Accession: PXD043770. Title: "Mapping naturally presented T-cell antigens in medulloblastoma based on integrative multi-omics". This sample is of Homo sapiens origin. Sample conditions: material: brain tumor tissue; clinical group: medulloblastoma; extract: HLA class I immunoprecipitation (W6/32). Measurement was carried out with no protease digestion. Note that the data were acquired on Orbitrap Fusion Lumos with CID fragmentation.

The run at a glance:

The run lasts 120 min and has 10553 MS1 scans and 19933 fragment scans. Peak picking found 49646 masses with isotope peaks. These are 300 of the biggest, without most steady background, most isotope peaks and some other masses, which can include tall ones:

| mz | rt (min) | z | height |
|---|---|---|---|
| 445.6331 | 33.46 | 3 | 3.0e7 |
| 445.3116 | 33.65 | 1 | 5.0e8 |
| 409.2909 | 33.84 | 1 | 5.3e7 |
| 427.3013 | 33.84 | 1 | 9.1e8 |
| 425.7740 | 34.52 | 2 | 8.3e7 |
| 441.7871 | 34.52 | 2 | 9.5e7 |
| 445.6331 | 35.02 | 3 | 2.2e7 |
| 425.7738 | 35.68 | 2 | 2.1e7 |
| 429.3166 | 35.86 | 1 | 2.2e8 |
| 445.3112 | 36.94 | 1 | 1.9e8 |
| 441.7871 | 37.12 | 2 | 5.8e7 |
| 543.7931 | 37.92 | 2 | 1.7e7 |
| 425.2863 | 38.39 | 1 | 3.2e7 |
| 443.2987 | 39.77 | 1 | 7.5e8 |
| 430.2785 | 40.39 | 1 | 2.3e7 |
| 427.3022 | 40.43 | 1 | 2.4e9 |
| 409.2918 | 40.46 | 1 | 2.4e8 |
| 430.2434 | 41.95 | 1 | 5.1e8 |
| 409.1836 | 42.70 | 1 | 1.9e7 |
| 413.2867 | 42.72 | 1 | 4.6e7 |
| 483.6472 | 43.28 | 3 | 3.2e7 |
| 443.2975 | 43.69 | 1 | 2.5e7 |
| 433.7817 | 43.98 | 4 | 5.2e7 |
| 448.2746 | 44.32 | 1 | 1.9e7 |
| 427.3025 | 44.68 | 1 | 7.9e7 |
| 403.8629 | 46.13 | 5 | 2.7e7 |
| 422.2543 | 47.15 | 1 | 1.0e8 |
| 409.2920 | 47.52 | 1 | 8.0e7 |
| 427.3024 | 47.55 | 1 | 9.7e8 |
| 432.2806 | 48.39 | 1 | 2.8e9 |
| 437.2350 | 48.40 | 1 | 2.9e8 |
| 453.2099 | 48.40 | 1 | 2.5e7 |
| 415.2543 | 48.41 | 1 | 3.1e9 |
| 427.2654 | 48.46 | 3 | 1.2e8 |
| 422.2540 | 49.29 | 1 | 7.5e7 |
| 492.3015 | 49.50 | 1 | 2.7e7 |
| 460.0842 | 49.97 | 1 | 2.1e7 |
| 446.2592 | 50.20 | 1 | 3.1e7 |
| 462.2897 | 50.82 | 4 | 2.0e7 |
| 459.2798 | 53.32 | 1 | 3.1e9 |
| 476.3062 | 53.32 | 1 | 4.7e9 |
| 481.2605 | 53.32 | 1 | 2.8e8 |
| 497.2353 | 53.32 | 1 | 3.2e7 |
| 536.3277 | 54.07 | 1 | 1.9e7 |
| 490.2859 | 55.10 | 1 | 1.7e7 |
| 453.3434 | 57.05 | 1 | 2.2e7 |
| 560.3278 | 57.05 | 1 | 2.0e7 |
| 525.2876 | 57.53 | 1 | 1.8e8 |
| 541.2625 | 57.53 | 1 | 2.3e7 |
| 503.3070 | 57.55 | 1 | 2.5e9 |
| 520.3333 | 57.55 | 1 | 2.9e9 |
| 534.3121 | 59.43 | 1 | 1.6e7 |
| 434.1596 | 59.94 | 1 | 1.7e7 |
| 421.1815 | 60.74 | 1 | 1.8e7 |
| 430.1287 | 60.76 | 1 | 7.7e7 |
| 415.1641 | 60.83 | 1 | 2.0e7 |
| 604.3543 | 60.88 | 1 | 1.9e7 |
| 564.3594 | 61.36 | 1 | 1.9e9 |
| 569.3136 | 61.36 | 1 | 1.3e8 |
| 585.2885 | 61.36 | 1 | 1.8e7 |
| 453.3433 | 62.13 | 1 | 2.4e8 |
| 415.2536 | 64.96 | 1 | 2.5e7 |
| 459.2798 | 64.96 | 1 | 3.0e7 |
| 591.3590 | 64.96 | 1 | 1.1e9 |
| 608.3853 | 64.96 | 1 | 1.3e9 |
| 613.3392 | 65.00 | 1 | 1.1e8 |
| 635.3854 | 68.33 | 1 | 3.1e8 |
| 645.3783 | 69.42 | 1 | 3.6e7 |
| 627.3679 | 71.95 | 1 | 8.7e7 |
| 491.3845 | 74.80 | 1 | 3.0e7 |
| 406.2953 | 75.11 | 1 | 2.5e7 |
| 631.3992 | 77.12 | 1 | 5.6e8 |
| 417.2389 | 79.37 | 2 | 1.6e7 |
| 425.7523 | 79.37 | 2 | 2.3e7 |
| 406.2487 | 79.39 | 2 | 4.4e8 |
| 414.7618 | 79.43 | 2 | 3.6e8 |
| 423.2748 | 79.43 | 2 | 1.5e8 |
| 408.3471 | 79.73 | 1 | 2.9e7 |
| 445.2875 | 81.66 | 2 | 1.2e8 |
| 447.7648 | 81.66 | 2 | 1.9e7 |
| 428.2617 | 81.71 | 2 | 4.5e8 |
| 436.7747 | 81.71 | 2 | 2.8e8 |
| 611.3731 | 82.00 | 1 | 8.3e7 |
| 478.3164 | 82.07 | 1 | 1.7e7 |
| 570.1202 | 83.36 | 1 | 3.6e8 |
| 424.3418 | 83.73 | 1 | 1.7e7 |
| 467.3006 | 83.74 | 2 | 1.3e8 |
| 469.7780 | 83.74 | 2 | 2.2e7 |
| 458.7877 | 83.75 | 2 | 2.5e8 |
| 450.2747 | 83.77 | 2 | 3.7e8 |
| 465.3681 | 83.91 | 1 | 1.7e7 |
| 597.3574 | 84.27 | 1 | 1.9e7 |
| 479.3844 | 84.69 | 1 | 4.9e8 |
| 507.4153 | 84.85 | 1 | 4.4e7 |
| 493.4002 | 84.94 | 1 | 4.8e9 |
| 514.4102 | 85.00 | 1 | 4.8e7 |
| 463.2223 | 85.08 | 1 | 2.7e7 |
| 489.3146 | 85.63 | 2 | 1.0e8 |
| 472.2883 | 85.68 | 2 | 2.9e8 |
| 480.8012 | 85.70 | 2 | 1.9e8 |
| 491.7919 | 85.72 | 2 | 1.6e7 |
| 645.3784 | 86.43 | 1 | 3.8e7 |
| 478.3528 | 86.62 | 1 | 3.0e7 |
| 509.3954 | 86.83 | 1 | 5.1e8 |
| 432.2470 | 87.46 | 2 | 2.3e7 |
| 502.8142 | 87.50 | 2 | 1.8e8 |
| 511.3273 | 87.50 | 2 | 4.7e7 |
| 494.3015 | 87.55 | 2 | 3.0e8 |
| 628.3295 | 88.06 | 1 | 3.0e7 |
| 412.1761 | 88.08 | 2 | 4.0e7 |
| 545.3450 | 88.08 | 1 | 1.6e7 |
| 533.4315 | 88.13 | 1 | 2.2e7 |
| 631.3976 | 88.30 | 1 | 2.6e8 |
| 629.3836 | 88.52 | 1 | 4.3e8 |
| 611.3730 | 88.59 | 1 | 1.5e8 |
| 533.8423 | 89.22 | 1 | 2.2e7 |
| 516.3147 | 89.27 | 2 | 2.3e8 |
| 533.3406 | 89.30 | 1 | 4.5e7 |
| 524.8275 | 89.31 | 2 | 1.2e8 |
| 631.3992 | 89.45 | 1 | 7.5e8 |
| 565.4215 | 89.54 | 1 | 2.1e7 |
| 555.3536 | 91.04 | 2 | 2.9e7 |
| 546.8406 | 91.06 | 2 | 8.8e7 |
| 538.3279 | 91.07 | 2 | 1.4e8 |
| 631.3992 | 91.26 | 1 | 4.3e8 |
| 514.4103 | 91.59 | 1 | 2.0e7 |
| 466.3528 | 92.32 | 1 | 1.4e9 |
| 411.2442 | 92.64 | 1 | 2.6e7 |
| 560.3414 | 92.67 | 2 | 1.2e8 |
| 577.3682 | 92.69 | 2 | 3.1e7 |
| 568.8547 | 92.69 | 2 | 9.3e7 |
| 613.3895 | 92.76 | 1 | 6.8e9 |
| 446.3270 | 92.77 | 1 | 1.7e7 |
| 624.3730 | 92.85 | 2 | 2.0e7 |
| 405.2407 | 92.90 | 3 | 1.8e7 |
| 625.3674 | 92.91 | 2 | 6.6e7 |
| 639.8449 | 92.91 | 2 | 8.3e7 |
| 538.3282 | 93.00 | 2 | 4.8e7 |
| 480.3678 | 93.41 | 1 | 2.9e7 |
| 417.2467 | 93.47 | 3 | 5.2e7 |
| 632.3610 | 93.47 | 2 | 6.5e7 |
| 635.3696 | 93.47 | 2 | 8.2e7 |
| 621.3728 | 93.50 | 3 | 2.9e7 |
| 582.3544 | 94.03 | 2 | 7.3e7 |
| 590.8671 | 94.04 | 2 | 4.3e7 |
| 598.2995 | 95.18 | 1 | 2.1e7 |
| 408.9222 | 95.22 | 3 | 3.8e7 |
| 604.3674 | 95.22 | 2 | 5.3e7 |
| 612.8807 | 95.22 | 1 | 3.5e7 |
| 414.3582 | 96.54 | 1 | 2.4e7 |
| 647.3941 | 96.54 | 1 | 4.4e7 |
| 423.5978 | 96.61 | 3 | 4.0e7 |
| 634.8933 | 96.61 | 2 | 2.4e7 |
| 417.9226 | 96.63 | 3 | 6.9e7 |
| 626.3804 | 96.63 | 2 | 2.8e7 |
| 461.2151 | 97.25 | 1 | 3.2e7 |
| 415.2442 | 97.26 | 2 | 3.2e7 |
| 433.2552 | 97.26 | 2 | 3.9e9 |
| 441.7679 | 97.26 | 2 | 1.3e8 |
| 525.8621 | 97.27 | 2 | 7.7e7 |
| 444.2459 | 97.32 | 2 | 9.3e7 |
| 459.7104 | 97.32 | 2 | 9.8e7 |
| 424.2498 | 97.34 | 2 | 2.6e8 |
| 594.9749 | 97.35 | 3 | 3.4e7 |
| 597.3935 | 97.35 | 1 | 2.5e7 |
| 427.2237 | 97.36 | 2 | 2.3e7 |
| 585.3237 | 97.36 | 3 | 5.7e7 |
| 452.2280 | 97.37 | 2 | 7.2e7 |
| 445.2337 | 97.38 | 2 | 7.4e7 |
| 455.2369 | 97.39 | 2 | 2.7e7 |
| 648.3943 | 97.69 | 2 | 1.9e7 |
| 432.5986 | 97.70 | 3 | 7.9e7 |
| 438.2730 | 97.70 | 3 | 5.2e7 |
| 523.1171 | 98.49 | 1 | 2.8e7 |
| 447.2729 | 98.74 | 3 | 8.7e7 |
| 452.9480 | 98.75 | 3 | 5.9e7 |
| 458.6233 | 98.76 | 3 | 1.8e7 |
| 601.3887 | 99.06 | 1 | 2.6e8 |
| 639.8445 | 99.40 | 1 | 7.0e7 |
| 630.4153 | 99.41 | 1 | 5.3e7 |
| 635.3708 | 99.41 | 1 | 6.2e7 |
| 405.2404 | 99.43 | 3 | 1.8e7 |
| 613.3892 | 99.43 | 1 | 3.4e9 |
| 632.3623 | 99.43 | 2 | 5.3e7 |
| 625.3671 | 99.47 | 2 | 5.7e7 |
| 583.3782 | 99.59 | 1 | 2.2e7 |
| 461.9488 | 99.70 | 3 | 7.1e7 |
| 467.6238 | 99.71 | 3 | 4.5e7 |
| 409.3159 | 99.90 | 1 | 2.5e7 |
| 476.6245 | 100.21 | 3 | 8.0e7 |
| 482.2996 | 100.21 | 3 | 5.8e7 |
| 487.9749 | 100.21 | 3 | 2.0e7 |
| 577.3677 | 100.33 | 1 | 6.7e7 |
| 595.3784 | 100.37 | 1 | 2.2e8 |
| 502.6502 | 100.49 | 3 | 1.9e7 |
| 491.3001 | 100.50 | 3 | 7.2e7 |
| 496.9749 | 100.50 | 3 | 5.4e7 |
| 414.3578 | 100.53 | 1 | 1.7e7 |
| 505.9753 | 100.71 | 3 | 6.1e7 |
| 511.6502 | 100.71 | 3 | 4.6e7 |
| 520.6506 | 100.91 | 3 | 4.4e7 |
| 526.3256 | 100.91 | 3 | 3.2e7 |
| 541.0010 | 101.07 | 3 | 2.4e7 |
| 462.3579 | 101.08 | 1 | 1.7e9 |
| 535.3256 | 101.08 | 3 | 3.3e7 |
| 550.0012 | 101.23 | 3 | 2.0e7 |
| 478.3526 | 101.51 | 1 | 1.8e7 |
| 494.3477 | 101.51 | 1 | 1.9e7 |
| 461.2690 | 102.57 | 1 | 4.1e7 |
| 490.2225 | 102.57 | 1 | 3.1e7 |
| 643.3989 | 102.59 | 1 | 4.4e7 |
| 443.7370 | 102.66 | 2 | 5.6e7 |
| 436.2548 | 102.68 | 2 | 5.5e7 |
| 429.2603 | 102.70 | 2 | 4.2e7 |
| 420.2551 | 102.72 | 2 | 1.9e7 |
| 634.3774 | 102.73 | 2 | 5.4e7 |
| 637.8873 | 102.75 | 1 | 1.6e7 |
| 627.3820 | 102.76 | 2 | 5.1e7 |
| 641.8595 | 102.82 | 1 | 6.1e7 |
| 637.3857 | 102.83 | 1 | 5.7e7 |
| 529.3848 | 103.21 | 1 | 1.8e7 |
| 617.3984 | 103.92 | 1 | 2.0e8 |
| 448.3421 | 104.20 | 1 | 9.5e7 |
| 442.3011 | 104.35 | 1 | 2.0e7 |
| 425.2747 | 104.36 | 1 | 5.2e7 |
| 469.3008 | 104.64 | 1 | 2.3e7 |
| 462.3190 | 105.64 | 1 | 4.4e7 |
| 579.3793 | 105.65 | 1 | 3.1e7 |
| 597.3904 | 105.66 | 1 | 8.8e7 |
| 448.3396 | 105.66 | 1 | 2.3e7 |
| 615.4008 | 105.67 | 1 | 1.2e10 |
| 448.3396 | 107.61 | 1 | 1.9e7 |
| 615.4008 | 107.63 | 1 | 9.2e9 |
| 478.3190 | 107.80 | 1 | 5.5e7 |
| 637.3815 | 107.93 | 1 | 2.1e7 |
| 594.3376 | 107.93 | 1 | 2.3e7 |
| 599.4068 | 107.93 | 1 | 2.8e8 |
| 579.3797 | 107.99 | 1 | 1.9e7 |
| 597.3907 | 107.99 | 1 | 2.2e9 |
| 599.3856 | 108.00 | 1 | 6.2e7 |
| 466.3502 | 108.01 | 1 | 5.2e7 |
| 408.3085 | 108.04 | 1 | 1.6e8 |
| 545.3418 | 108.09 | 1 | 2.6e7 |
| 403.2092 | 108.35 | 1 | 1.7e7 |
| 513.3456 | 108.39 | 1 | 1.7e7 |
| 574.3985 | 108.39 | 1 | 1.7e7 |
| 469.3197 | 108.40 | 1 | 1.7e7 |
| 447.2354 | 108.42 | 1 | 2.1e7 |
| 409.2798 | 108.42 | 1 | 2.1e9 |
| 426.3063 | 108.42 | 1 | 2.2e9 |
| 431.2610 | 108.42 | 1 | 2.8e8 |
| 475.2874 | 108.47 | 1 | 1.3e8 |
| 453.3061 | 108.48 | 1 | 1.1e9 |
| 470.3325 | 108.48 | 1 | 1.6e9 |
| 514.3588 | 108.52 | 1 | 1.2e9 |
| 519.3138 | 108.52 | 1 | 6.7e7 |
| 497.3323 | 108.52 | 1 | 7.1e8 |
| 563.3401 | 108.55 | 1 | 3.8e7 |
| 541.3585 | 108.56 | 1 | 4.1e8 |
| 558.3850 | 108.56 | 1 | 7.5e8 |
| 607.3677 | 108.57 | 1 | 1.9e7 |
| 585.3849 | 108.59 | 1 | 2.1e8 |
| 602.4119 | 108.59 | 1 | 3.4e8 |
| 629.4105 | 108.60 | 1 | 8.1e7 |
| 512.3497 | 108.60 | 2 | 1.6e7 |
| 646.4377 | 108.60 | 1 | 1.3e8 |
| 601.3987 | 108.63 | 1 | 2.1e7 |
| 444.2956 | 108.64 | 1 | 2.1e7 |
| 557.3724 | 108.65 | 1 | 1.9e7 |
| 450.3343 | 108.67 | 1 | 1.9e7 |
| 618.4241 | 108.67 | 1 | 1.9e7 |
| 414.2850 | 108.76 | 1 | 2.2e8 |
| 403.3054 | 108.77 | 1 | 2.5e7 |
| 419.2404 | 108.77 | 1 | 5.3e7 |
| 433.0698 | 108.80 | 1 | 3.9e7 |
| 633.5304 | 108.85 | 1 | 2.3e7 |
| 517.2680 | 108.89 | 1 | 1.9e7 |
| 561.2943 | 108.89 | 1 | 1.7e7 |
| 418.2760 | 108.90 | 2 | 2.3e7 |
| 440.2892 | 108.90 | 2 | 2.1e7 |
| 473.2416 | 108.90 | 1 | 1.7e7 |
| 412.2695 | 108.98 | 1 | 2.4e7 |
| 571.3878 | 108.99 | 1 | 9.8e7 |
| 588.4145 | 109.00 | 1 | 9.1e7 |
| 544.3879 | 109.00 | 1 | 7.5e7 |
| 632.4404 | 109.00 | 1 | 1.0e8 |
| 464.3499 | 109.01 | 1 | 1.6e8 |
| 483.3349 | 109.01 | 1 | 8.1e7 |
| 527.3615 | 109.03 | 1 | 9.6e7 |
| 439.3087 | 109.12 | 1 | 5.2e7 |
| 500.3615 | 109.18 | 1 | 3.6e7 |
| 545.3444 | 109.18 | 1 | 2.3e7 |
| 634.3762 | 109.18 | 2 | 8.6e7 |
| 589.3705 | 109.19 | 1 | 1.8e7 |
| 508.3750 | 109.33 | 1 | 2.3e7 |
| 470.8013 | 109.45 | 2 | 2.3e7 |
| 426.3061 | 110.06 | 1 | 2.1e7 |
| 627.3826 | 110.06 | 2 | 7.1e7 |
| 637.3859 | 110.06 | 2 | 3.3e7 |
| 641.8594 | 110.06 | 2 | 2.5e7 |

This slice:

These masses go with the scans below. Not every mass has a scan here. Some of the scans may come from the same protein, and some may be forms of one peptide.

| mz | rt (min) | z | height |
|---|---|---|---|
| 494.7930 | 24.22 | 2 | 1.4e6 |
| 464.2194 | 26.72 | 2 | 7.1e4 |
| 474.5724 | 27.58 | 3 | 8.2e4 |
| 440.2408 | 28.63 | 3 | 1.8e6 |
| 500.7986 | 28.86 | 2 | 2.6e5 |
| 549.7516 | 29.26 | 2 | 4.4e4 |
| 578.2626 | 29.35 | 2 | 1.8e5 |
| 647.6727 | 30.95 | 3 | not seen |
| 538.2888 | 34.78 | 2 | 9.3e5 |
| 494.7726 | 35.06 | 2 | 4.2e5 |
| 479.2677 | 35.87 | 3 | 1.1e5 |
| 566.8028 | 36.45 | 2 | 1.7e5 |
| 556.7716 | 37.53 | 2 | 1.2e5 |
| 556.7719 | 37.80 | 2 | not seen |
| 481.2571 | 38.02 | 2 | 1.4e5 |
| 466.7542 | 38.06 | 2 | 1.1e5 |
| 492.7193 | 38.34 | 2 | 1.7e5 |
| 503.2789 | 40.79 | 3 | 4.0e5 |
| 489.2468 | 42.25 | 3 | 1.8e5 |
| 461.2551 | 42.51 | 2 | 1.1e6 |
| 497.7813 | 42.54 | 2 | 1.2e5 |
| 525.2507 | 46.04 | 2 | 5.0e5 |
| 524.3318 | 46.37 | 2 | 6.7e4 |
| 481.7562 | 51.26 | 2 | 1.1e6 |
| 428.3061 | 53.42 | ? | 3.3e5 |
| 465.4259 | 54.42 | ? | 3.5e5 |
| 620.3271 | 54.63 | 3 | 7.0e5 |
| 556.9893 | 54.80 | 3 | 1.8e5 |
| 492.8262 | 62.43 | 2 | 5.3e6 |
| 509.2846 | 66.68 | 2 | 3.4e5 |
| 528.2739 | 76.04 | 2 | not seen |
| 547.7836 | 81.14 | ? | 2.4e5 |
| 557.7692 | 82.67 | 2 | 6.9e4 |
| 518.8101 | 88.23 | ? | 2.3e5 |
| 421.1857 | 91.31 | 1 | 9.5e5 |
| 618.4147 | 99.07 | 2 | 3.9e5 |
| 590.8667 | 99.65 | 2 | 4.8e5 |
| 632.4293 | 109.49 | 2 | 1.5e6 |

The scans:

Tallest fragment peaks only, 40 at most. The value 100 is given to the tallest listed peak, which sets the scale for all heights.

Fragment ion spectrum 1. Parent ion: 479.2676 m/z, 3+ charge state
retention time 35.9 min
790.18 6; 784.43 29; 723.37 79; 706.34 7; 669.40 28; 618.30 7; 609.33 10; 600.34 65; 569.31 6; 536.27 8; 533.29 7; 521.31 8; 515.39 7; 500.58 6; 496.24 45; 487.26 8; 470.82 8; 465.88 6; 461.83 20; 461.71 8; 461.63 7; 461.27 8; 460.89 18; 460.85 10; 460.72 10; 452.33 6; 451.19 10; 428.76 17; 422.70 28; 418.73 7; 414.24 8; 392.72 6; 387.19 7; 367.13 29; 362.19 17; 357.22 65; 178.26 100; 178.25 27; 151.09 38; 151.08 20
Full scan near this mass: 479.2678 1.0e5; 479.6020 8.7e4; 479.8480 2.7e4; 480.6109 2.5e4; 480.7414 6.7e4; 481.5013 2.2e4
Peptide: RTTQIINITM[Oxidation]TK
Confidence: firm, 99%
Peak annotations: 357.22 is b6^2; 362.19 is y6^2; 414.24 is b7^2; 418.73 is y7^2; 487.26 is b4; 496.24 is y4; 521.31 is b9^2; 600.34 is b5; 609.33 is y5; 706.34 is y6-NH3; 723.37 is y6

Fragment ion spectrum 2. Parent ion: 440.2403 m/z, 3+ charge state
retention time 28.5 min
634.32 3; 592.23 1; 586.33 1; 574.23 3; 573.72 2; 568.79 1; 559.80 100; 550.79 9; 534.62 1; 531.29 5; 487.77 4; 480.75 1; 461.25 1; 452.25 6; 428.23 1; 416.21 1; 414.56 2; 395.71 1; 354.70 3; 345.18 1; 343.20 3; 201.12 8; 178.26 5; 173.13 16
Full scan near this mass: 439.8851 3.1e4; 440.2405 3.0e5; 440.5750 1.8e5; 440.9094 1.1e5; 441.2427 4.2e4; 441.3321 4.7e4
Peptide: SLGSALRPSTSRS
Confidence: firm, 98%
Peak annotations: 173.13 is a2; 201.12 is b2; 343.20 is b7^2; 345.18 is b4; 395.71 is y7^2; 416.21 is b5; 452.25 is y8^2; 487.77 is y9^2; 531.29 is y10^2; 550.79 is y11-H2O^2; 559.80 is y11^2; 634.32 is y6

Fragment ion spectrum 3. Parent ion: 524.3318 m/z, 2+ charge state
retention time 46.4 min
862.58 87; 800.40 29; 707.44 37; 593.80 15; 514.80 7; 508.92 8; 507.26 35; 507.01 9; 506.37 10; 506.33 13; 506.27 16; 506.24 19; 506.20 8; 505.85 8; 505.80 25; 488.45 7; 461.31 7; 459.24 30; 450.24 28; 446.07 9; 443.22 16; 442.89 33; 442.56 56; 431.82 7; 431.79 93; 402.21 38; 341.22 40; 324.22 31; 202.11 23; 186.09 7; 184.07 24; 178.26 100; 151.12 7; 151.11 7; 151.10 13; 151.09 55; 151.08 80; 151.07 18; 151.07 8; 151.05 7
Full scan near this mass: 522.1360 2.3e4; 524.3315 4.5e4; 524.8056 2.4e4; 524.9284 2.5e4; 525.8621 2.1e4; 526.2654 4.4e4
Peptide: GQPLVVIPPK
Confidence: tentative, 60%
Peak annotations: 186.09 is b2; 341.22 is y3; 431.79 is y8^2; 707.44 is b7; 862.58 is y8

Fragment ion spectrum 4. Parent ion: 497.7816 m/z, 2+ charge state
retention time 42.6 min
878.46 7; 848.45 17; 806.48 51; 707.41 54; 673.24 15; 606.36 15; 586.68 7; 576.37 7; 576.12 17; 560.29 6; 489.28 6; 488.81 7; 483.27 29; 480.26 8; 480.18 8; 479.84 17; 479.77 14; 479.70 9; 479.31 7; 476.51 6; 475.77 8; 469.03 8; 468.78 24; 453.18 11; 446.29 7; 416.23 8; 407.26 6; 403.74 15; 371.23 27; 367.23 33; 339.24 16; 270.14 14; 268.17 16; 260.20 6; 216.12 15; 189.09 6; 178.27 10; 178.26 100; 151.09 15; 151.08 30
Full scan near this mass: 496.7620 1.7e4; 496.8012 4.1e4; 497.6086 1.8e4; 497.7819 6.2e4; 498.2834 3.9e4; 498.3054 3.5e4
Peptide: STVTQAFLK
Confidence: firm, 99%
Peak annotations: 189.09 is b2; 260.20 is y2; 270.14 is b3-H2O; 403.74 is y7^2; 407.26 is y3; 606.36 is y5; 707.41 is y6; 806.48 is y7; 848.45 is b8

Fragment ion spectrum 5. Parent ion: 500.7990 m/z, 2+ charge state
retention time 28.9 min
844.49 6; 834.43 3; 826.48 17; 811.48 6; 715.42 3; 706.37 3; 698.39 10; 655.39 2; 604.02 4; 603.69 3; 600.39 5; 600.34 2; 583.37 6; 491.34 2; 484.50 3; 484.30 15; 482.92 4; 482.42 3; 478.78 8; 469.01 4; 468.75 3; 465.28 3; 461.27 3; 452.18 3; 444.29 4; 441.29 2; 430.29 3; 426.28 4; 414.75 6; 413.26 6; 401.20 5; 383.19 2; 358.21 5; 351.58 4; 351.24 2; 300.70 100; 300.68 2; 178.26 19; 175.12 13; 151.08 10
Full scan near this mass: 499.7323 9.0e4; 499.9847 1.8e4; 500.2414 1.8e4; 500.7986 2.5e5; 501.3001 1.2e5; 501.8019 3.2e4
Peptide: ATLDVAVRR
Confidence: firm, 99%
Peak annotations: 175.12 is y1; 300.70 is y5^2; 358.21 is y6^2; 383.19 is b4-H2O; 401.20 is b4; 413.26 is y3-NH3; 414.75 is y7^2; 426.28 is internal-VAVR; 430.29 is y3; 465.28 is y8^2; 484.30 is y4-NH3; 583.37 is y5-NH3; 600.39 is y5; 698.39 is y6-NH3; 715.42 is y6; 811.48 is y7-NH3; 826.48 is b8

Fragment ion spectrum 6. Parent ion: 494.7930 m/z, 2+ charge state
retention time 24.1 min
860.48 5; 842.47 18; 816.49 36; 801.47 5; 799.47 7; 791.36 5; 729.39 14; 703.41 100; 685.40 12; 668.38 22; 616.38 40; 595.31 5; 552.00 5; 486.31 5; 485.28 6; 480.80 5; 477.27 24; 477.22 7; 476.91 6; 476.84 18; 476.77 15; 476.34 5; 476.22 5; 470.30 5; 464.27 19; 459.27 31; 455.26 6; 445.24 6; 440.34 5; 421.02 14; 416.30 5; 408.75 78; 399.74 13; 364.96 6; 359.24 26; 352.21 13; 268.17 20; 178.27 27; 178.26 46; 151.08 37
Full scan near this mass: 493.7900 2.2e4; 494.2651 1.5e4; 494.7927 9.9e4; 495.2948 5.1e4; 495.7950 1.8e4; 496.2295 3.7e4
Peptide: ATLSEARLK
Confidence: firm, 99%
Peak annotations: 268.17 is b3-H2O; 352.21 is y6^2; 399.74 is y7-H2O^2; 408.75 is y7^2; 416.30 is y3; 459.27 is y8^2; 470.30 is y4-NH3; 616.38 is y5; 685.40 is y6-H2O; 703.41 is y6; 729.39 is b7; 799.47 is y7-NH3; 816.49 is y7; 842.47 is b8

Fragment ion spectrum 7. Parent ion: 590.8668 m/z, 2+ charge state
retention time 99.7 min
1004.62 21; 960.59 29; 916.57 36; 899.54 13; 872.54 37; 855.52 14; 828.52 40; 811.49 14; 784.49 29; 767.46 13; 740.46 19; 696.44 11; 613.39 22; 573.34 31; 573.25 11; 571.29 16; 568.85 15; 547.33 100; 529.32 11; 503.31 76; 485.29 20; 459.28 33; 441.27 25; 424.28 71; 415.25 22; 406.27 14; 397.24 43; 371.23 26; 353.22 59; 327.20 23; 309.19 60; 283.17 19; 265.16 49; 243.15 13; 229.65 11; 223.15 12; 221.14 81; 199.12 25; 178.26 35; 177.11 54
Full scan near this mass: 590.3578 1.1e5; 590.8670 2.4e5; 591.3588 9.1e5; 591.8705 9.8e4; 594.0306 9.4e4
Peptide: no reliable match

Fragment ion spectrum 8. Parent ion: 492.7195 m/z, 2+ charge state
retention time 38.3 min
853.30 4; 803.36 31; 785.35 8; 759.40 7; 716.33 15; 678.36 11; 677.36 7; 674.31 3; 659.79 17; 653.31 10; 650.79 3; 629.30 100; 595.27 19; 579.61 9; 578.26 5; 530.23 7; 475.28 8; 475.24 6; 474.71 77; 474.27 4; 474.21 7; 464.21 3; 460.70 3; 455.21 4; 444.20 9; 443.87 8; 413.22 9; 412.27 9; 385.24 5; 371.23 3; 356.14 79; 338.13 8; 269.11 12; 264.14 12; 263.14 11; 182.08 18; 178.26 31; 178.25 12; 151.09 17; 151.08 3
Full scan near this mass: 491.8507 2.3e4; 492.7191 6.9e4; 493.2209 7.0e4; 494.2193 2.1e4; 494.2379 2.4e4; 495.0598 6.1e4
Peptide: SPM[Oxidation]PTVSSY
Confidence: firm, 99%
Peak annotations: 182.08 is y1; 269.11 is y2; 338.13 is y3-H2O; 356.14 is y3; 455.21 is y4; 530.23 is b5; 629.30 is b6; 653.31 is y6; 716.33 is b7; 785.35 is b8-H2O; 803.36 is b8

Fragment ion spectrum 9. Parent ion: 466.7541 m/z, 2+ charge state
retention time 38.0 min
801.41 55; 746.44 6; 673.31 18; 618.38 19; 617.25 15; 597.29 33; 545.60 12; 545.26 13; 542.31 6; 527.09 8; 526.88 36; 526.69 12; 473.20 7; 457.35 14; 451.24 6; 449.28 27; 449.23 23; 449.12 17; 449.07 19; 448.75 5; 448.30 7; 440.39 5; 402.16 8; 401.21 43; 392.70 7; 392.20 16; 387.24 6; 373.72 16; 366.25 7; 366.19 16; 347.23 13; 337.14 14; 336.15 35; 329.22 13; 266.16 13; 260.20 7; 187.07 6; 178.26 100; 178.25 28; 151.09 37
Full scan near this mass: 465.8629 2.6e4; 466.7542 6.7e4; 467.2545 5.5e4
Peptide: DAQGTLSKI
Confidence: firm, 99%
Peak annotations: 187.07 is b2; 260.20 is y2; 329.22 is y3-H2O; 347.23 is y3; 373.72 is y7^2; 392.20 is b8-H2O^2; 401.21 is b8^2; 473.20 is b5; 618.38 is y6; 673.31 is b7; 746.44 is y7; 801.41 is b8

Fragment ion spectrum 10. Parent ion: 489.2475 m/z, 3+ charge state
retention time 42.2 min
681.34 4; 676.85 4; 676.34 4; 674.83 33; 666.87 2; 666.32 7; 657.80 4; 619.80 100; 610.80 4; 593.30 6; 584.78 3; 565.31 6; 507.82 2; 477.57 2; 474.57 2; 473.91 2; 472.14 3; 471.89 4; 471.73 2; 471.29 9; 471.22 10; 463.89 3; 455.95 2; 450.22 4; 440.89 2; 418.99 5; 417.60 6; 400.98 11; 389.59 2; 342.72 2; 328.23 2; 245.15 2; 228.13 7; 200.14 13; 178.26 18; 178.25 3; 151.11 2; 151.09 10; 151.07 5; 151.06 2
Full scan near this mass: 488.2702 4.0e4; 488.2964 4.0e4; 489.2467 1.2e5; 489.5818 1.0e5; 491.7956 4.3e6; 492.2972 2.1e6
Peptide: NLSKEDDVRQYV
Confidence: good, 90%
Peak annotations: 200.14 is a2; 228.13 is b2; 565.31 is y4; 584.78 is b10-NH3^2; 593.30 is b10^2; 610.80 is y10-H2O^2; 619.80 is y10^2; 666.32 is b11-NH3^2; 674.83 is b11^2; 676.34 is y11^2; 676.85 is y11^2+i

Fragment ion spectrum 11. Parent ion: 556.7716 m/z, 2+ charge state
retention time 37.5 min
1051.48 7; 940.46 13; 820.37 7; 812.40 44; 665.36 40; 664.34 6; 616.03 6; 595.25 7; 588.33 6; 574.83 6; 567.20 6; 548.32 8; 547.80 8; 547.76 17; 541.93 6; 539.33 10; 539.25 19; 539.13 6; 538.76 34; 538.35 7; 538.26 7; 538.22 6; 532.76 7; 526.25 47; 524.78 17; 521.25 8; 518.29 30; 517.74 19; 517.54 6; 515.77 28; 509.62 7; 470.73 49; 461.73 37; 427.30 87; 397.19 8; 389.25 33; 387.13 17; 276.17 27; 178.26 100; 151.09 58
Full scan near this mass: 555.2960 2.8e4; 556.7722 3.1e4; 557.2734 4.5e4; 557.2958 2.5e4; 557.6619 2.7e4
Peptide: ATQM[Oxidation]FELTR
Confidence: firm, 99%
Peak annotations: 276.17 is y2; 389.25 is y3; 461.73 is y7-H2O^2; 470.73 is y7^2; 518.29 is y4; 521.25 is y8^2; 524.78 is parent-CH4SO^2; 595.25 is b5; 665.36 is y5; 812.40 is y6; 940.46 is y7

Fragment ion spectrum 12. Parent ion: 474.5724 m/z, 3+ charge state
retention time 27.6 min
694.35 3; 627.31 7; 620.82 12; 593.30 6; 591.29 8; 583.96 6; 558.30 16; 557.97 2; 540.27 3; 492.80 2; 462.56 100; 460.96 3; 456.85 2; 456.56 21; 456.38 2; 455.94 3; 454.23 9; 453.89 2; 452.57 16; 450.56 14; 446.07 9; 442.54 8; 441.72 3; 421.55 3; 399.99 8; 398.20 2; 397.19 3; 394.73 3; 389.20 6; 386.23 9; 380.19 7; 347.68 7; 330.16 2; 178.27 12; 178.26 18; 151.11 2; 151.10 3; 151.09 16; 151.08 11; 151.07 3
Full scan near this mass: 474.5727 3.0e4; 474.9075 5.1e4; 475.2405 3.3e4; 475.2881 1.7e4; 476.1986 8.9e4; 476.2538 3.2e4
Peptide: SRSYVTTSTRTY
Confidence: good, 90%
Peak annotations: 347.68 is b6^2; 389.20 is b7-H2O^2; 398.20 is b7^2; 441.72 is b8^2; 540.27 is y4; 593.30 is b5; 620.82 is b11^2; 627.31 is y5; 694.35 is b6

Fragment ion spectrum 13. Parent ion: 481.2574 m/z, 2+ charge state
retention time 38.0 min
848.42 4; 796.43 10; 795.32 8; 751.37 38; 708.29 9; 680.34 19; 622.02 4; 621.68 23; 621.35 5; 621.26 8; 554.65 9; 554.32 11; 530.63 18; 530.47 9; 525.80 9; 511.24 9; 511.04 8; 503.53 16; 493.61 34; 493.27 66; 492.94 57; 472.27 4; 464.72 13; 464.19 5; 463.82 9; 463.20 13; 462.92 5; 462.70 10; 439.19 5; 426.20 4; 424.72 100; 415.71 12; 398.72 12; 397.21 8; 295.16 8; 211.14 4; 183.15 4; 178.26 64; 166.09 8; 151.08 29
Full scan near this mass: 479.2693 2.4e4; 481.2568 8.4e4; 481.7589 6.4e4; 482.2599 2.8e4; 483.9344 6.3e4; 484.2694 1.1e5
Peptide: LPASAREAF
Confidence: fair, 75%
Peak annotations: 166.09 is y1; 183.15 is a2; 211.14 is b2; 398.72 is b8^2; 415.71 is y8-H2O^2; 424.72 is y8^2; 680.34 is y6; 751.37 is y7; 796.43 is b8; 848.42 is y8

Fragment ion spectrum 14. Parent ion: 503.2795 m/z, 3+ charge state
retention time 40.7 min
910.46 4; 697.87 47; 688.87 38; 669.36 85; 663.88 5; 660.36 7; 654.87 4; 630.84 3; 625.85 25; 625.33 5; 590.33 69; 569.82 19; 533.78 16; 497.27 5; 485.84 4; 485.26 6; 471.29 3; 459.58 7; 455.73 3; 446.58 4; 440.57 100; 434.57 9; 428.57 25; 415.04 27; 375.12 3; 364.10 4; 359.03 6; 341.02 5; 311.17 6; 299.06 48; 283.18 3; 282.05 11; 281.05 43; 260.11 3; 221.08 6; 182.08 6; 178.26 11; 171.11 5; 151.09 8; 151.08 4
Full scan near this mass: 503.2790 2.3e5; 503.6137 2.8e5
Peptide: LGSALRPSTSRSLY
Confidence: firm, 99%
Peak annotations: 171.11 is b2; 182.08 is y1; 311.17 is b4-H2O; 446.58 is y12^3; 455.73 is y8^2; 497.27 is parent-H2O^3; 533.78 is y9^2; 590.33 is y10^2; 625.33 is y5; 625.85 is y11^2; 654.87 is b13-H2O^2; 660.36 is y12-H2O^2; 663.88 is b13^2; 669.36 is y12^2; 688.87 is y13-H2O^2; 697.87 is y13^2; 910.46 is y8

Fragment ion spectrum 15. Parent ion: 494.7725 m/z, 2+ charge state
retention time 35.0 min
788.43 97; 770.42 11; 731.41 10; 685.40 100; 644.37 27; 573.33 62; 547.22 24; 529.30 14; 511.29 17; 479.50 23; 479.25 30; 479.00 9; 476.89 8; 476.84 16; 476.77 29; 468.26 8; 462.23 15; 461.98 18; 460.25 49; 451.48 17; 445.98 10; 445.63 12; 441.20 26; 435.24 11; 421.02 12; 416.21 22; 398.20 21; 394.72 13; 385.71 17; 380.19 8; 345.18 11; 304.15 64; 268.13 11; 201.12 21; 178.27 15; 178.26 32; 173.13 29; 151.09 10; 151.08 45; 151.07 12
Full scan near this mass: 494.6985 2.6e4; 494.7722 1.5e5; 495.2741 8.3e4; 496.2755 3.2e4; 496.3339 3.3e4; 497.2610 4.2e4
Compared with scan 2, this peptide measures about 330.17 Da lighter. Shared peaks include scan 2's b2, b4 and b5. Moved by the same mass, divided by the ion's charge: that scan's y6 to 304.15 (y3 here), y11^2 to 394.72 (y8^2 here).
Peptide: SLGSALRPST
Confidence: firm, 99%
Peak annotations: 173.13 is a2; 201.12 is b2; 304.15 is y3; 345.18 is b4; 385.71 is y8-H2O^2; 394.72 is y8^2; 398.20 is b5-H2O; 416.21 is b5; 435.24 is b9^2; 460.25 is y4; 511.29 is b6-H2O; 529.30 is b6; 573.33 is y5; 644.37 is y6; 685.40 is b7; 731.41 is y7; 770.42 is y8-H2O; 788.43 is y8

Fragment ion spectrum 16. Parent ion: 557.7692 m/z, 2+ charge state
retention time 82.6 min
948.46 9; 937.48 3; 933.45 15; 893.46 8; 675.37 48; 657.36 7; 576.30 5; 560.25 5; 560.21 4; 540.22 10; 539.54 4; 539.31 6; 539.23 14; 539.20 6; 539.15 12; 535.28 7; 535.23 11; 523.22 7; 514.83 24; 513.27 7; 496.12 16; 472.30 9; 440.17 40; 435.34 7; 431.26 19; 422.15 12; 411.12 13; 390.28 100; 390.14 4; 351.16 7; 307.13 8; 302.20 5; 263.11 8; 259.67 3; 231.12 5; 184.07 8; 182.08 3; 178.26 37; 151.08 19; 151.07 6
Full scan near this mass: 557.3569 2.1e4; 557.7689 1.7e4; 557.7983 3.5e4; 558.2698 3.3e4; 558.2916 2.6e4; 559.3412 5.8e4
Peptide: TVFDLVEEY
Confidence: good, 90%
Peak annotations: 182.08 is y1; 422.15 is y3-H2O; 440.17 is y3; 539.23 is y4; 576.30 is b5; 657.36 is b6-H2O; 675.37 is b6; 933.45 is b8

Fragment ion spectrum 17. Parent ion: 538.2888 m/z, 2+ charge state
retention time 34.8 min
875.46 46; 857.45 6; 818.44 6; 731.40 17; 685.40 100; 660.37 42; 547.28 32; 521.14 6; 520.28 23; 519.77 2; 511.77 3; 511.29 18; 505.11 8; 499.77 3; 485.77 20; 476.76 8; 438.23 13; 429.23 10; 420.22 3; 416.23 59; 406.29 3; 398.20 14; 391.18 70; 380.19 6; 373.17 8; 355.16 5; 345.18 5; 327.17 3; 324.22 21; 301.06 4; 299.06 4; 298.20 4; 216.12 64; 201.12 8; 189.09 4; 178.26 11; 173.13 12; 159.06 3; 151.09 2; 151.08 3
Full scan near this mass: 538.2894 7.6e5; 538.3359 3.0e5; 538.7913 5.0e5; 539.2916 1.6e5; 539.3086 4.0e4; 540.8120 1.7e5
Compared with scan 15, this peptide measures about 87.03 Da heavier. The peaks in common include that scan's b2, b4 and b7. Moved by the same mass: that scan's y3 to 391.18 (y4 here), y4 to 547.28 (y5 here), y5 to 660.37 (y6 here), y6 to 731.40 (y7 here), y7 to 818.44 (y8 here).
Peptide: SLGSALRPSTS
Confidence: firm, 99%
Peak annotations: 173.13 is a2; 189.09 is y2-H2O; 201.12 is b2; 327.17 is b4-H2O; 345.18 is b4; 373.17 is y4-H2O; 391.18 is y4; 398.20 is b5-H2O; 429.23 is y9-H2O^2; 438.23 is y9^2; 476.76 is b10-H2O^2; 485.77 is b10^2; 511.29 is b6-H2O; 547.28 is y5; 660.37 is y6; 685.40 is b7; 731.40 is y7; 818.44 is y8; 857.45 is y9-H2O; 875.46 is y9

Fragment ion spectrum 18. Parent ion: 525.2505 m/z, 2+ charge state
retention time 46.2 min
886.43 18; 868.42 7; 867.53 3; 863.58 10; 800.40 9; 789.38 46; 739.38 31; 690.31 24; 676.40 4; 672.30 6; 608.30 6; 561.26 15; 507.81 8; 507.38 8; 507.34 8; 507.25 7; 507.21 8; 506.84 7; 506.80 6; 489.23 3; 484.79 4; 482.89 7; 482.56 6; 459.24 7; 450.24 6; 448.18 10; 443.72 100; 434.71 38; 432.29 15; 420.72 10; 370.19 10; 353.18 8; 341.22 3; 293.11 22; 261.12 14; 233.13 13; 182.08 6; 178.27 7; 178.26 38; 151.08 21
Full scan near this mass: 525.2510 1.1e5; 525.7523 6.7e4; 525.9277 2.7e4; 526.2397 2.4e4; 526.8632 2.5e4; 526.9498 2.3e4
Peptide: YPVEIHEY
Confidence: firm, 99%
Peak annotations: 182.08 is y1; 233.13 is a2; 261.12 is b2; 293.11 is y2-H2O; 370.19 is b6^2; 434.71 is b7^2; 443.72 is y7^2; 448.18 is y3; 489.23 is b4; 561.26 is y4; 672.30 is y5-H2O; 690.31 is y5; 739.38 is b6; 789.38 is y6; 868.42 is b7; 886.43 is y7

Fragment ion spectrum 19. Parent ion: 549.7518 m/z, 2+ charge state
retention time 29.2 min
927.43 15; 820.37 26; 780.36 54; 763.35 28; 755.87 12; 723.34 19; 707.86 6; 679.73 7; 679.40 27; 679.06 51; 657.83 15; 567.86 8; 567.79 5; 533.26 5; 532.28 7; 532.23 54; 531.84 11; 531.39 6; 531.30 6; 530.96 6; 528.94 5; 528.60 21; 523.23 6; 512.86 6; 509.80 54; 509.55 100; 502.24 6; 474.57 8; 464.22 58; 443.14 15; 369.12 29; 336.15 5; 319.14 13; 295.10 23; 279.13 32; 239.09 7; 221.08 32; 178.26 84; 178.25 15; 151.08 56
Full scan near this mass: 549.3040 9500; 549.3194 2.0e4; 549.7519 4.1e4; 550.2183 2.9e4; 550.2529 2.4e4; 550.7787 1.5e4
Peptide: GNFGGRSSGPY
Confidence: firm, 99%
Peak annotations: 279.13 is y2; 319.14 is b3; 336.15 is y3; 464.22 is y9^2; 723.34 is y7; 763.35 is b8; 780.36 is y8; 820.37 is b9; 927.43 is y9

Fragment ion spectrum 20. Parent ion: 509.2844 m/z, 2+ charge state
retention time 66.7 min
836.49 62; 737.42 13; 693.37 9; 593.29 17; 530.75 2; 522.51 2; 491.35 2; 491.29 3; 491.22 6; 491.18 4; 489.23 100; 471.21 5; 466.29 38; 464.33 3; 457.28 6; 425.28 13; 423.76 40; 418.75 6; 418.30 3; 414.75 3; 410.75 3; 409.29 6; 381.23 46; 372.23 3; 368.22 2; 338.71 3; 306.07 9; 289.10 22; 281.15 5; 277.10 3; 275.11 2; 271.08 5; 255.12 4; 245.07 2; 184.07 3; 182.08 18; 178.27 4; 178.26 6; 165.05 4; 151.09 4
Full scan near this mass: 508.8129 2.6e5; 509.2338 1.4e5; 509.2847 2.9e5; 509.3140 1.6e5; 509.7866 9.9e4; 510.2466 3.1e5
Peptide: LPTLPSQVY
Confidence: good, 90%
Peak annotations: 182.08 is y1; 281.15 is y2; 425.28 is b4; 593.29 is y5; 737.42 is b7; 836.49 is b8

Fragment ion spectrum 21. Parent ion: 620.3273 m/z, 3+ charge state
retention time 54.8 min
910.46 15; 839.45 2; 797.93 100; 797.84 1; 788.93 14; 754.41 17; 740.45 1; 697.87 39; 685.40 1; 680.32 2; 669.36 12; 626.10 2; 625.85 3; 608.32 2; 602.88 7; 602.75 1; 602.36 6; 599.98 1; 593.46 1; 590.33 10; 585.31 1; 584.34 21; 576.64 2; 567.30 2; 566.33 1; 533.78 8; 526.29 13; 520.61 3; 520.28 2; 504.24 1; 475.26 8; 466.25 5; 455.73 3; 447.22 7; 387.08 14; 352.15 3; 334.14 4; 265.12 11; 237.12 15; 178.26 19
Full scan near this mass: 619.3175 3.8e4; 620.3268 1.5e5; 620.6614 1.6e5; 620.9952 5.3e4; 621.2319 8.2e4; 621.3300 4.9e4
Relative to scan 14, the neutral mass is about 351.14 Da heavier. Shared peaks include scan 14's y8, y8^2, y9^2, y10^2, y11^2, y12^2 and y13^2. Moved by the same mass, divided by the ion's charge: that scan's b13^2 to 839.45 (b16^2 here).
Peptide: TYSLGSALRPSTSRSLY
Confidence: firm, 99%
Peak annotations: 237.12 is a2; 265.12 is b2; 334.14 is b3-H2O; 352.15 is b3; 447.22 is b4-H2O; 455.73 is y8^2; 466.25 is b9-H2O^2; 475.26 is b9^2; 504.24 is b5-H2O; 533.78 is y9^2; 567.30 is b11^2; 590.33 is y10^2; 625.85 is y11^2; 669.36 is y12^2; 680.32 is b7; 697.87 is y13^2; 754.41 is y14^2; 788.93 is y15-H2O^2; 797.93 is y15^2; 839.45 is b16^2; 910.46 is y8

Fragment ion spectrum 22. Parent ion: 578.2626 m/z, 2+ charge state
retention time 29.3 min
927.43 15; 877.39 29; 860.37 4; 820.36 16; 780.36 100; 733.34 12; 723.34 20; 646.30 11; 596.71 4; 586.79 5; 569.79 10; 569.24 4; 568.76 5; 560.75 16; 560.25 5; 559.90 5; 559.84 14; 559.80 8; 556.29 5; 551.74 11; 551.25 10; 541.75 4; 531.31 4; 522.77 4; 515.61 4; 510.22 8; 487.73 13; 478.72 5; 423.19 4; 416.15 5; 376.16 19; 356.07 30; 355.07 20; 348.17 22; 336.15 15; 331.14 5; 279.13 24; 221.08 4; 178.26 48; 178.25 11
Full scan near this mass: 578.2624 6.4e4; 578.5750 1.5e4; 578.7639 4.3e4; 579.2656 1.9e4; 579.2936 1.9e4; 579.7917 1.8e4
Compared with scan 19, the neutral mass is about 57.02 Da heavier. Shared peaks include that scan's y2, y3, y7, y8 and y9. Shifted by that mass: scan 19's b3 to 376.16 (b4 here), b8 to 820.36 (b9 here), b9 to 877.39 (b10 here).
Peptide: GGNFGGRSSGPY
Confidence: firm, 99%
Peak annotations: 279.13 is y2; 336.15 is y3; 348.17 is a4; 376.16 is b4; 416.15 is b5-NH3; 423.19 is y4; 478.72 is b11-H2O^2; 487.73 is b11^2; 510.22 is y5; 646.30 is b7; 723.34 is y7; 733.34 is b8; 780.36 is y8; 820.36 is b9; 860.37 is b10-NH3; 877.39 is b10; 927.43 is y9

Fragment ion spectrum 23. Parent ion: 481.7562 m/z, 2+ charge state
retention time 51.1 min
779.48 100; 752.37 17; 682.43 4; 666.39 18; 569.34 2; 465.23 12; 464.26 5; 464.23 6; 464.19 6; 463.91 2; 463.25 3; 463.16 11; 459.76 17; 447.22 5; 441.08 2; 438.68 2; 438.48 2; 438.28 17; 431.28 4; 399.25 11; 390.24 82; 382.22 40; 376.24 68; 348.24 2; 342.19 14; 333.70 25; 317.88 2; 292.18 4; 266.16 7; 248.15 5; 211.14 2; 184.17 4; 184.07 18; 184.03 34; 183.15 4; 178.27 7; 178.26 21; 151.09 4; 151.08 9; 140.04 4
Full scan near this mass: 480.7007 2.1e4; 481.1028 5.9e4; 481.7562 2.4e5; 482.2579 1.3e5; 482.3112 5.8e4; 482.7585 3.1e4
Peptide: none found

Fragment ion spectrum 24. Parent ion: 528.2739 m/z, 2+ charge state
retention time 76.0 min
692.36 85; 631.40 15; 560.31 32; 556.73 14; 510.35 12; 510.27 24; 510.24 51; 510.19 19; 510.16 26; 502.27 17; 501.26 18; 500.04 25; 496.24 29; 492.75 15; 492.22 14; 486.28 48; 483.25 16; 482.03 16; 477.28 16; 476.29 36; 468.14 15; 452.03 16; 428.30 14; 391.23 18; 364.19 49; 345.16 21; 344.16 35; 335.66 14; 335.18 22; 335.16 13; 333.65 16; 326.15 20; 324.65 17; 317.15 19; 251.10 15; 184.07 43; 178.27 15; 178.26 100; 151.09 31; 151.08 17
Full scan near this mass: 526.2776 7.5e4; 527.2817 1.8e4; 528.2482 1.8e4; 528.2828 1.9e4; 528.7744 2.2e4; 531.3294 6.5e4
Peptide: SYLPVGSVSF
Confidence: good, 85%
Peak annotations: 251.10 is b2; 364.19 is b3; 496.24 is y5; 560.31 is b5; 692.36 is y7

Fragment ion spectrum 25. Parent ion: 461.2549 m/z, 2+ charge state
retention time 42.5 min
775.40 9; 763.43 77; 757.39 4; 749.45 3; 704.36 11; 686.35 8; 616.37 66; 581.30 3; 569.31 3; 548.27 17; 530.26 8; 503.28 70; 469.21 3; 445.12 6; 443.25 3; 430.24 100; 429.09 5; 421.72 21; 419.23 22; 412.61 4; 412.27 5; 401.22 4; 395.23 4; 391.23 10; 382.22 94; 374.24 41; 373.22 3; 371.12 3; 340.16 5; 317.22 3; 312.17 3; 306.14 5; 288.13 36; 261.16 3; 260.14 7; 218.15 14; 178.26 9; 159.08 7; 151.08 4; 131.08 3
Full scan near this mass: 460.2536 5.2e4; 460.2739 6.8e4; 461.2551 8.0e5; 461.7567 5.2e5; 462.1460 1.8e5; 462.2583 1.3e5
Peptide: GTFLEGVAK
Confidence: firm, 99%
Peak annotations: 131.08 is a2; 159.08 is b2; 218.15 is y2; 261.16 is internal-FL; 288.13 is b3-H2O; 306.14 is b3; 317.22 is y3; 374.24 is y4; 382.22 is y7^2; 391.23 is a4; 401.22 is b4-H2O; 419.23 is b4; 503.28 is y5; 530.26 is b5-H2O; 548.27 is b5; 616.37 is y6; 686.35 is b7-H2O; 704.36 is b7; 757.39 is b8-H2O; 763.43 is y7; 775.40 is b8

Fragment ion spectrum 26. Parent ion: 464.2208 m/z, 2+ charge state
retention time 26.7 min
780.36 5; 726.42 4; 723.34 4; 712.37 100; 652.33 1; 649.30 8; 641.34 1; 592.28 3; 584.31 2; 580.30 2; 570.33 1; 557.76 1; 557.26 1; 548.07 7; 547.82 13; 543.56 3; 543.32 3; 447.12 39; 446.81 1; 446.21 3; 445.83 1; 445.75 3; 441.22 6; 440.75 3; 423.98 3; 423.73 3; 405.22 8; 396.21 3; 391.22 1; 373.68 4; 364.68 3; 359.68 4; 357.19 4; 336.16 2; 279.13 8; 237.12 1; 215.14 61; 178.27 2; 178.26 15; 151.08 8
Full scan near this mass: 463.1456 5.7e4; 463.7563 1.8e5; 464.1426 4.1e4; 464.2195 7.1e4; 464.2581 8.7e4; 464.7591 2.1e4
Compared with scan 19, this peptide measures about 171.06 Da lighter. Shared peaks include that scan's y2, y3, y7 and y8. Moved by the same mass: that scan's b8 to 592.28 (b6 here), b9 to 649.30 (b7 here).
Peptide: FGGRSSGPY
Confidence: good, 90%
Peak annotations: 279.13 is y2; 336.16 is y3; 364.68 is b8-H2O^2; 373.68 is b8^2; 592.28 is b6; 649.30 is b7; 723.34 is y7; 780.36 is y8
Likely co-fragmented peptide: AERVGAGAPV, 2+, precursor 463.76. Ions: 215.14 is y2; 357.19 is b3; 570.33 is y7; 584.31 is b6; 641.34 is b7; 712.37 is b8; 726.42 is y8

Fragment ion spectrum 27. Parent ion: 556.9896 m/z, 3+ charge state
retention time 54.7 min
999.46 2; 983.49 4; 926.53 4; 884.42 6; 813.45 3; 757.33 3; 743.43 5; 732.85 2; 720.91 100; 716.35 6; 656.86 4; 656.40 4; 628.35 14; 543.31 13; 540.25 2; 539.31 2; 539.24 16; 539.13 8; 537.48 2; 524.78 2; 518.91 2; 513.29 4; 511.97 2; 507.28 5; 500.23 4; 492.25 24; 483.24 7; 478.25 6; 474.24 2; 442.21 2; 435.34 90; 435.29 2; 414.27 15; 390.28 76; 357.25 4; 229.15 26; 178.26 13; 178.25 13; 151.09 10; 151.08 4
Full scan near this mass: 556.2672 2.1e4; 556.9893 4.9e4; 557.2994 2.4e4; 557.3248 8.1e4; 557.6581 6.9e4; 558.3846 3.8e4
Peptide: AEKLGGSAVISLEGKPL
Confidence: good, 90%
Peak annotations: 229.15 is y2; 357.25 is y3; 414.27 is y4; 507.28 is b11^2; 543.31 is y5; 628.35 is b13^2; 656.40 is y6; 656.86 is b14^2; 720.91 is b15^2; 743.43 is y7; 813.45 is b9; 926.53 is b10

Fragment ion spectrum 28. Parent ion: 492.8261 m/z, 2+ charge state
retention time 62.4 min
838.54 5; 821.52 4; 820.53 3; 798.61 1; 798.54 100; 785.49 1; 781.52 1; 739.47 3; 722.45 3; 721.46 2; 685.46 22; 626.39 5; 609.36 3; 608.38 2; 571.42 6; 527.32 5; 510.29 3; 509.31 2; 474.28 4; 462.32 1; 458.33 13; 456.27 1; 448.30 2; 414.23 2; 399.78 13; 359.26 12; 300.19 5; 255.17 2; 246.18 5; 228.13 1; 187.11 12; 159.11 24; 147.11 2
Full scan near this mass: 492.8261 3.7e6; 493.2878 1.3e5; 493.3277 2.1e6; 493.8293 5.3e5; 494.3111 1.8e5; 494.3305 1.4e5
Peptide: SVLNLVIVK
Confidence: firm, 99%
Peak annotations: 147.11 is y1; 159.11 is a2; 187.11 is b2; 228.13 is internal-LN; 246.18 is y2; 300.19 is b3; 359.26 is y3; 399.78 is y7^2; 414.23 is b4; 458.33 is y4; 509.31 is b5-H2O; 510.29 is b5-NH3; 527.32 is b5; 571.42 is y5; 608.38 is b6-H2O; 609.36 is b6-NH3; 626.39 is b6; 685.46 is y6; 721.46 is b7-H2O; 722.45 is b7-NH3; 739.47 is b7; 781.52 is y7-NH3; 798.54 is y7; 820.53 is b8-H2O; 821.52 is b8-NH3; 838.54 is b8

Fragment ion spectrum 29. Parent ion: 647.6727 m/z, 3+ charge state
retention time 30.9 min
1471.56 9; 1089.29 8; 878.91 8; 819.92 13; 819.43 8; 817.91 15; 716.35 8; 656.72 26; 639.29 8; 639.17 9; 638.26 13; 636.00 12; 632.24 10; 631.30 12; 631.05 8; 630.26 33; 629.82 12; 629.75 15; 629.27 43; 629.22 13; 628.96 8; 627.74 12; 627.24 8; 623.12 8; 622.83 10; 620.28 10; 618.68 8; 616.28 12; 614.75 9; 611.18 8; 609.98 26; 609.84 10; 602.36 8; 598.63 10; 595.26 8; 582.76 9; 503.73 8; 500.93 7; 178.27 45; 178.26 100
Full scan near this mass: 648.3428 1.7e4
Peptide: unassigned

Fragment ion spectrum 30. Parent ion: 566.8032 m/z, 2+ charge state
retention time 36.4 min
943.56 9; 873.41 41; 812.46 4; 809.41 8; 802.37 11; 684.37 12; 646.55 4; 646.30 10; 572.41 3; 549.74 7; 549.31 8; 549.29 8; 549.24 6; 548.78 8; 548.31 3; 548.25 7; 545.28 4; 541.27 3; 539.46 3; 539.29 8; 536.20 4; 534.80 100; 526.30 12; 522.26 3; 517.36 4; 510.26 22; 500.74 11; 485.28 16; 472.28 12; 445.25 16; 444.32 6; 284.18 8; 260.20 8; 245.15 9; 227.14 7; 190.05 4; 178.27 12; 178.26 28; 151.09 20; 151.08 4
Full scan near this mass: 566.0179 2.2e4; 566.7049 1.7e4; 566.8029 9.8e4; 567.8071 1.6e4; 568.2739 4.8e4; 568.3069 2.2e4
Peptide: [Acetyl]-M[Oxidation]NQEKLAKL
Confidence: firm, 99%
Peak annotations: 190.05 is b1; 260.20 is y2; 444.32 is y4; 472.28 is y8^2; 534.80 is parent-CH4SO^2; 572.41 is y5; 802.37 is b6; 809.41 is b7-CH4SO; 873.41 is b7; 943.56 is y8

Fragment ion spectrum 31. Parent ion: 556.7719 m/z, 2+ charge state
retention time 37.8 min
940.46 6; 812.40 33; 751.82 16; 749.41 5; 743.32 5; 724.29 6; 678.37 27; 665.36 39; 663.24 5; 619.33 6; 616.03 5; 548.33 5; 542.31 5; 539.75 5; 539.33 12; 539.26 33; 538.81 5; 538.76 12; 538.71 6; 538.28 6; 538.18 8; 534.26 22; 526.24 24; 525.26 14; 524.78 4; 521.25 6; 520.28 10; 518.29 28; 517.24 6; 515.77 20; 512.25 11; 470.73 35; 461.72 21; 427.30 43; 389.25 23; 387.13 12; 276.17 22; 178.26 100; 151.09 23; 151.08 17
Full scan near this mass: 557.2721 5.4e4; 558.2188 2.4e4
Same precursor as scan 11 and at about the same time. Shared peaks include that scan's y2, y3, y4, y5, y6, y7, y7^2 and y8^2.
Peptide: ATQM[Oxidation]FELTR
Confidence: firm, 99%
Peak annotations: 276.17 is y2; 389.25 is y3; 461.72 is y7-H2O^2; 470.73 is y7^2; 512.25 is y8-H2O^2; 518.29 is y4; 521.25 is y8^2; 524.78 is parent-CH4SO^2; 665.36 is y5; 724.29 is b6; 812.40 is y6; 940.46 is y7

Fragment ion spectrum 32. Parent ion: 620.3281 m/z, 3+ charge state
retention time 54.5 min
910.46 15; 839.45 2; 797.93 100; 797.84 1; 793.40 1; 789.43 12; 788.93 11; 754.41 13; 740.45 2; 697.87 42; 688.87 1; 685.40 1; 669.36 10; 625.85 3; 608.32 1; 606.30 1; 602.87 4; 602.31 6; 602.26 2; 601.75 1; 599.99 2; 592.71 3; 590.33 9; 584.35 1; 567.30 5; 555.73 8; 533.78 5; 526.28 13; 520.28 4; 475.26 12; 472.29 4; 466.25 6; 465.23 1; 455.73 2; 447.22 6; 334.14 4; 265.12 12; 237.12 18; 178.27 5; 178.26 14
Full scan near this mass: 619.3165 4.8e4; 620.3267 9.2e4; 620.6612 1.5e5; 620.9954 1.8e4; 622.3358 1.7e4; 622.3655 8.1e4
Same precursor as scan 21 and at about the same time. Shared peaks include that scan's y8^2, y9^2, y10^2, y11^2, y12^2, y13^2, y14^2 and y15^2.
Peptide: TYSLGSALRPSTSRSLY
Confidence: firm, 99%
Peak annotations: 237.12 is a2; 265.12 is b2; 334.14 is b3-H2O; 447.22 is b4-H2O; 455.73 is y8^2; 465.23 is b4; 466.25 is b9-H2O^2; 475.26 is b9^2; 533.78 is y9^2; 567.30 is b11^2; 590.33 is y10^2; 625.85 is y11^2; 669.36 is y12^2; 688.87 is y13-H2O^2; 697.87 is y13^2; 754.41 is y14^2; 788.93 is y15-H2O^2; 789.43 is y15-H2O^2+i; 793.40 is b8; 797.93 is y15^2; 839.45 is b16^2; 910.46 is y8

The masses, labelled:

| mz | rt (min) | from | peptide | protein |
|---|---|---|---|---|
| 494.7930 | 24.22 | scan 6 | ATLSEARLK | CMIP |
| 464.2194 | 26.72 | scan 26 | FGGRSSGPY | HNRNPA1 (or a close relative) |
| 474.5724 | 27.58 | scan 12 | SRSYVTTSTRTY | VIM |
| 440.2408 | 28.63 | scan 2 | SLGSALRPSTSRS | VIM |
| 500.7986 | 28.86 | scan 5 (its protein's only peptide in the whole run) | ATLDVAVRR | HDAC10 (rests on one peptide) |
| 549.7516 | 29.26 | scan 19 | GNFGGRSSGPY | HNRNPA1 (or a close relative) |
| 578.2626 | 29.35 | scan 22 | GGNFGGRSSGPY | HNRNPA1 (or a close relative) |
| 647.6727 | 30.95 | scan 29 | unknown | - |
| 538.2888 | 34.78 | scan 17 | SLGSALRPSTS | VIM |
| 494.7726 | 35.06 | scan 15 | SLGSALRPST | VIM |
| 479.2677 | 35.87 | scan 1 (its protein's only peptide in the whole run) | RTTQIINITM[Oxidation]TK | NUMA1 (rests on one peptide) |
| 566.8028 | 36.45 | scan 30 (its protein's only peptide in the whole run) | [Acetyl]-M[Oxidation]NQEKLAKL | BTF3 (or a close relative) (rests on one peptide) |
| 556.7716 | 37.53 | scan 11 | ATQM[Oxidation]FELTR | DAAM1 |
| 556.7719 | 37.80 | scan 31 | ATQM[Oxidation]FELTR | DAAM1 |
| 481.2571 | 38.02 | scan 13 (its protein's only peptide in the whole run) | LPASAREAF (uncertain) | CHST12, if the peptide is right (rests on one peptide) |
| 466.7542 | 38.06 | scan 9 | DAQGTLSKI | MBP |
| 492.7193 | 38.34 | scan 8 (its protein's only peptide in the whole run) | SPM[Oxidation]PTVSSY | CUX1 (rests on one peptide) |
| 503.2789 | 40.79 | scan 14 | LGSALRPSTSRSLY | VIM |
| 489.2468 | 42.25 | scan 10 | NLSKEDDVRQYV | RPS6 |
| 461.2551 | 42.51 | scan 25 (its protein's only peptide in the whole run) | GTFLEGVAK | NDUFA11 (rests on one peptide) |
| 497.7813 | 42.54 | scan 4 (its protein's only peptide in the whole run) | STVTQAFLK | TERF2IP (rests on one peptide) |
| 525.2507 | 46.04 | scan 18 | YPVEIHEY | C1D |
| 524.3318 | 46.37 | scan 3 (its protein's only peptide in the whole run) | GQPLVVIPPK (uncertain) | FAM78A, if the peptide is right (rests on one peptide) |
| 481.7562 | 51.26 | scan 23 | unknown | - |
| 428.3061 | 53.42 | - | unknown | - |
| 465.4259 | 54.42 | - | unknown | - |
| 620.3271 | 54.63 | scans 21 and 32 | TYSLGSALRPSTSRSLY | VIM |
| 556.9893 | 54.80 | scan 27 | AEKLGGSAVISLEGKPL | CFL1 |
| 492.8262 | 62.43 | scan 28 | SVLNLVIVK | RPS6 |
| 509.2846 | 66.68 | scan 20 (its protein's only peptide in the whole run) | LPTLPSQVY | CASS4 (rests on one peptide) |
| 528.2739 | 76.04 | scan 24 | SYLPVGSVSF | DOCK8 |
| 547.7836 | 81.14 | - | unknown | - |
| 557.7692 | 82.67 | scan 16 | TVFDLVEEY | NUP107 |
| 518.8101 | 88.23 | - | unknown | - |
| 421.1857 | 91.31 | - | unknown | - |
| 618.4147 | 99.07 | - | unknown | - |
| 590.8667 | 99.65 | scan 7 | unknown | - |
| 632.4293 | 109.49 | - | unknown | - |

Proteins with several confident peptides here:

- Scans 2, 12, 14, 15, 17, 21 and 32: 6 peptides of Vimentin (VIM, P08670). These scans cover residues 27-53 of its 466 residues.
- Scans 10 and 28: 2 peptides of Small ribosomal subunit protein eS6 (RPS6, P62753). These scans cover residues 107-115 and 146-157 of its 249 residues.
- Scans 19, 22 and 26: 3 peptides of Heterogeneous nuclear ribonucleoprotein A1 (HNRNPA1, P09651). These scans cover residues 330-341 of its 372 residues. Each could also come from a close relative.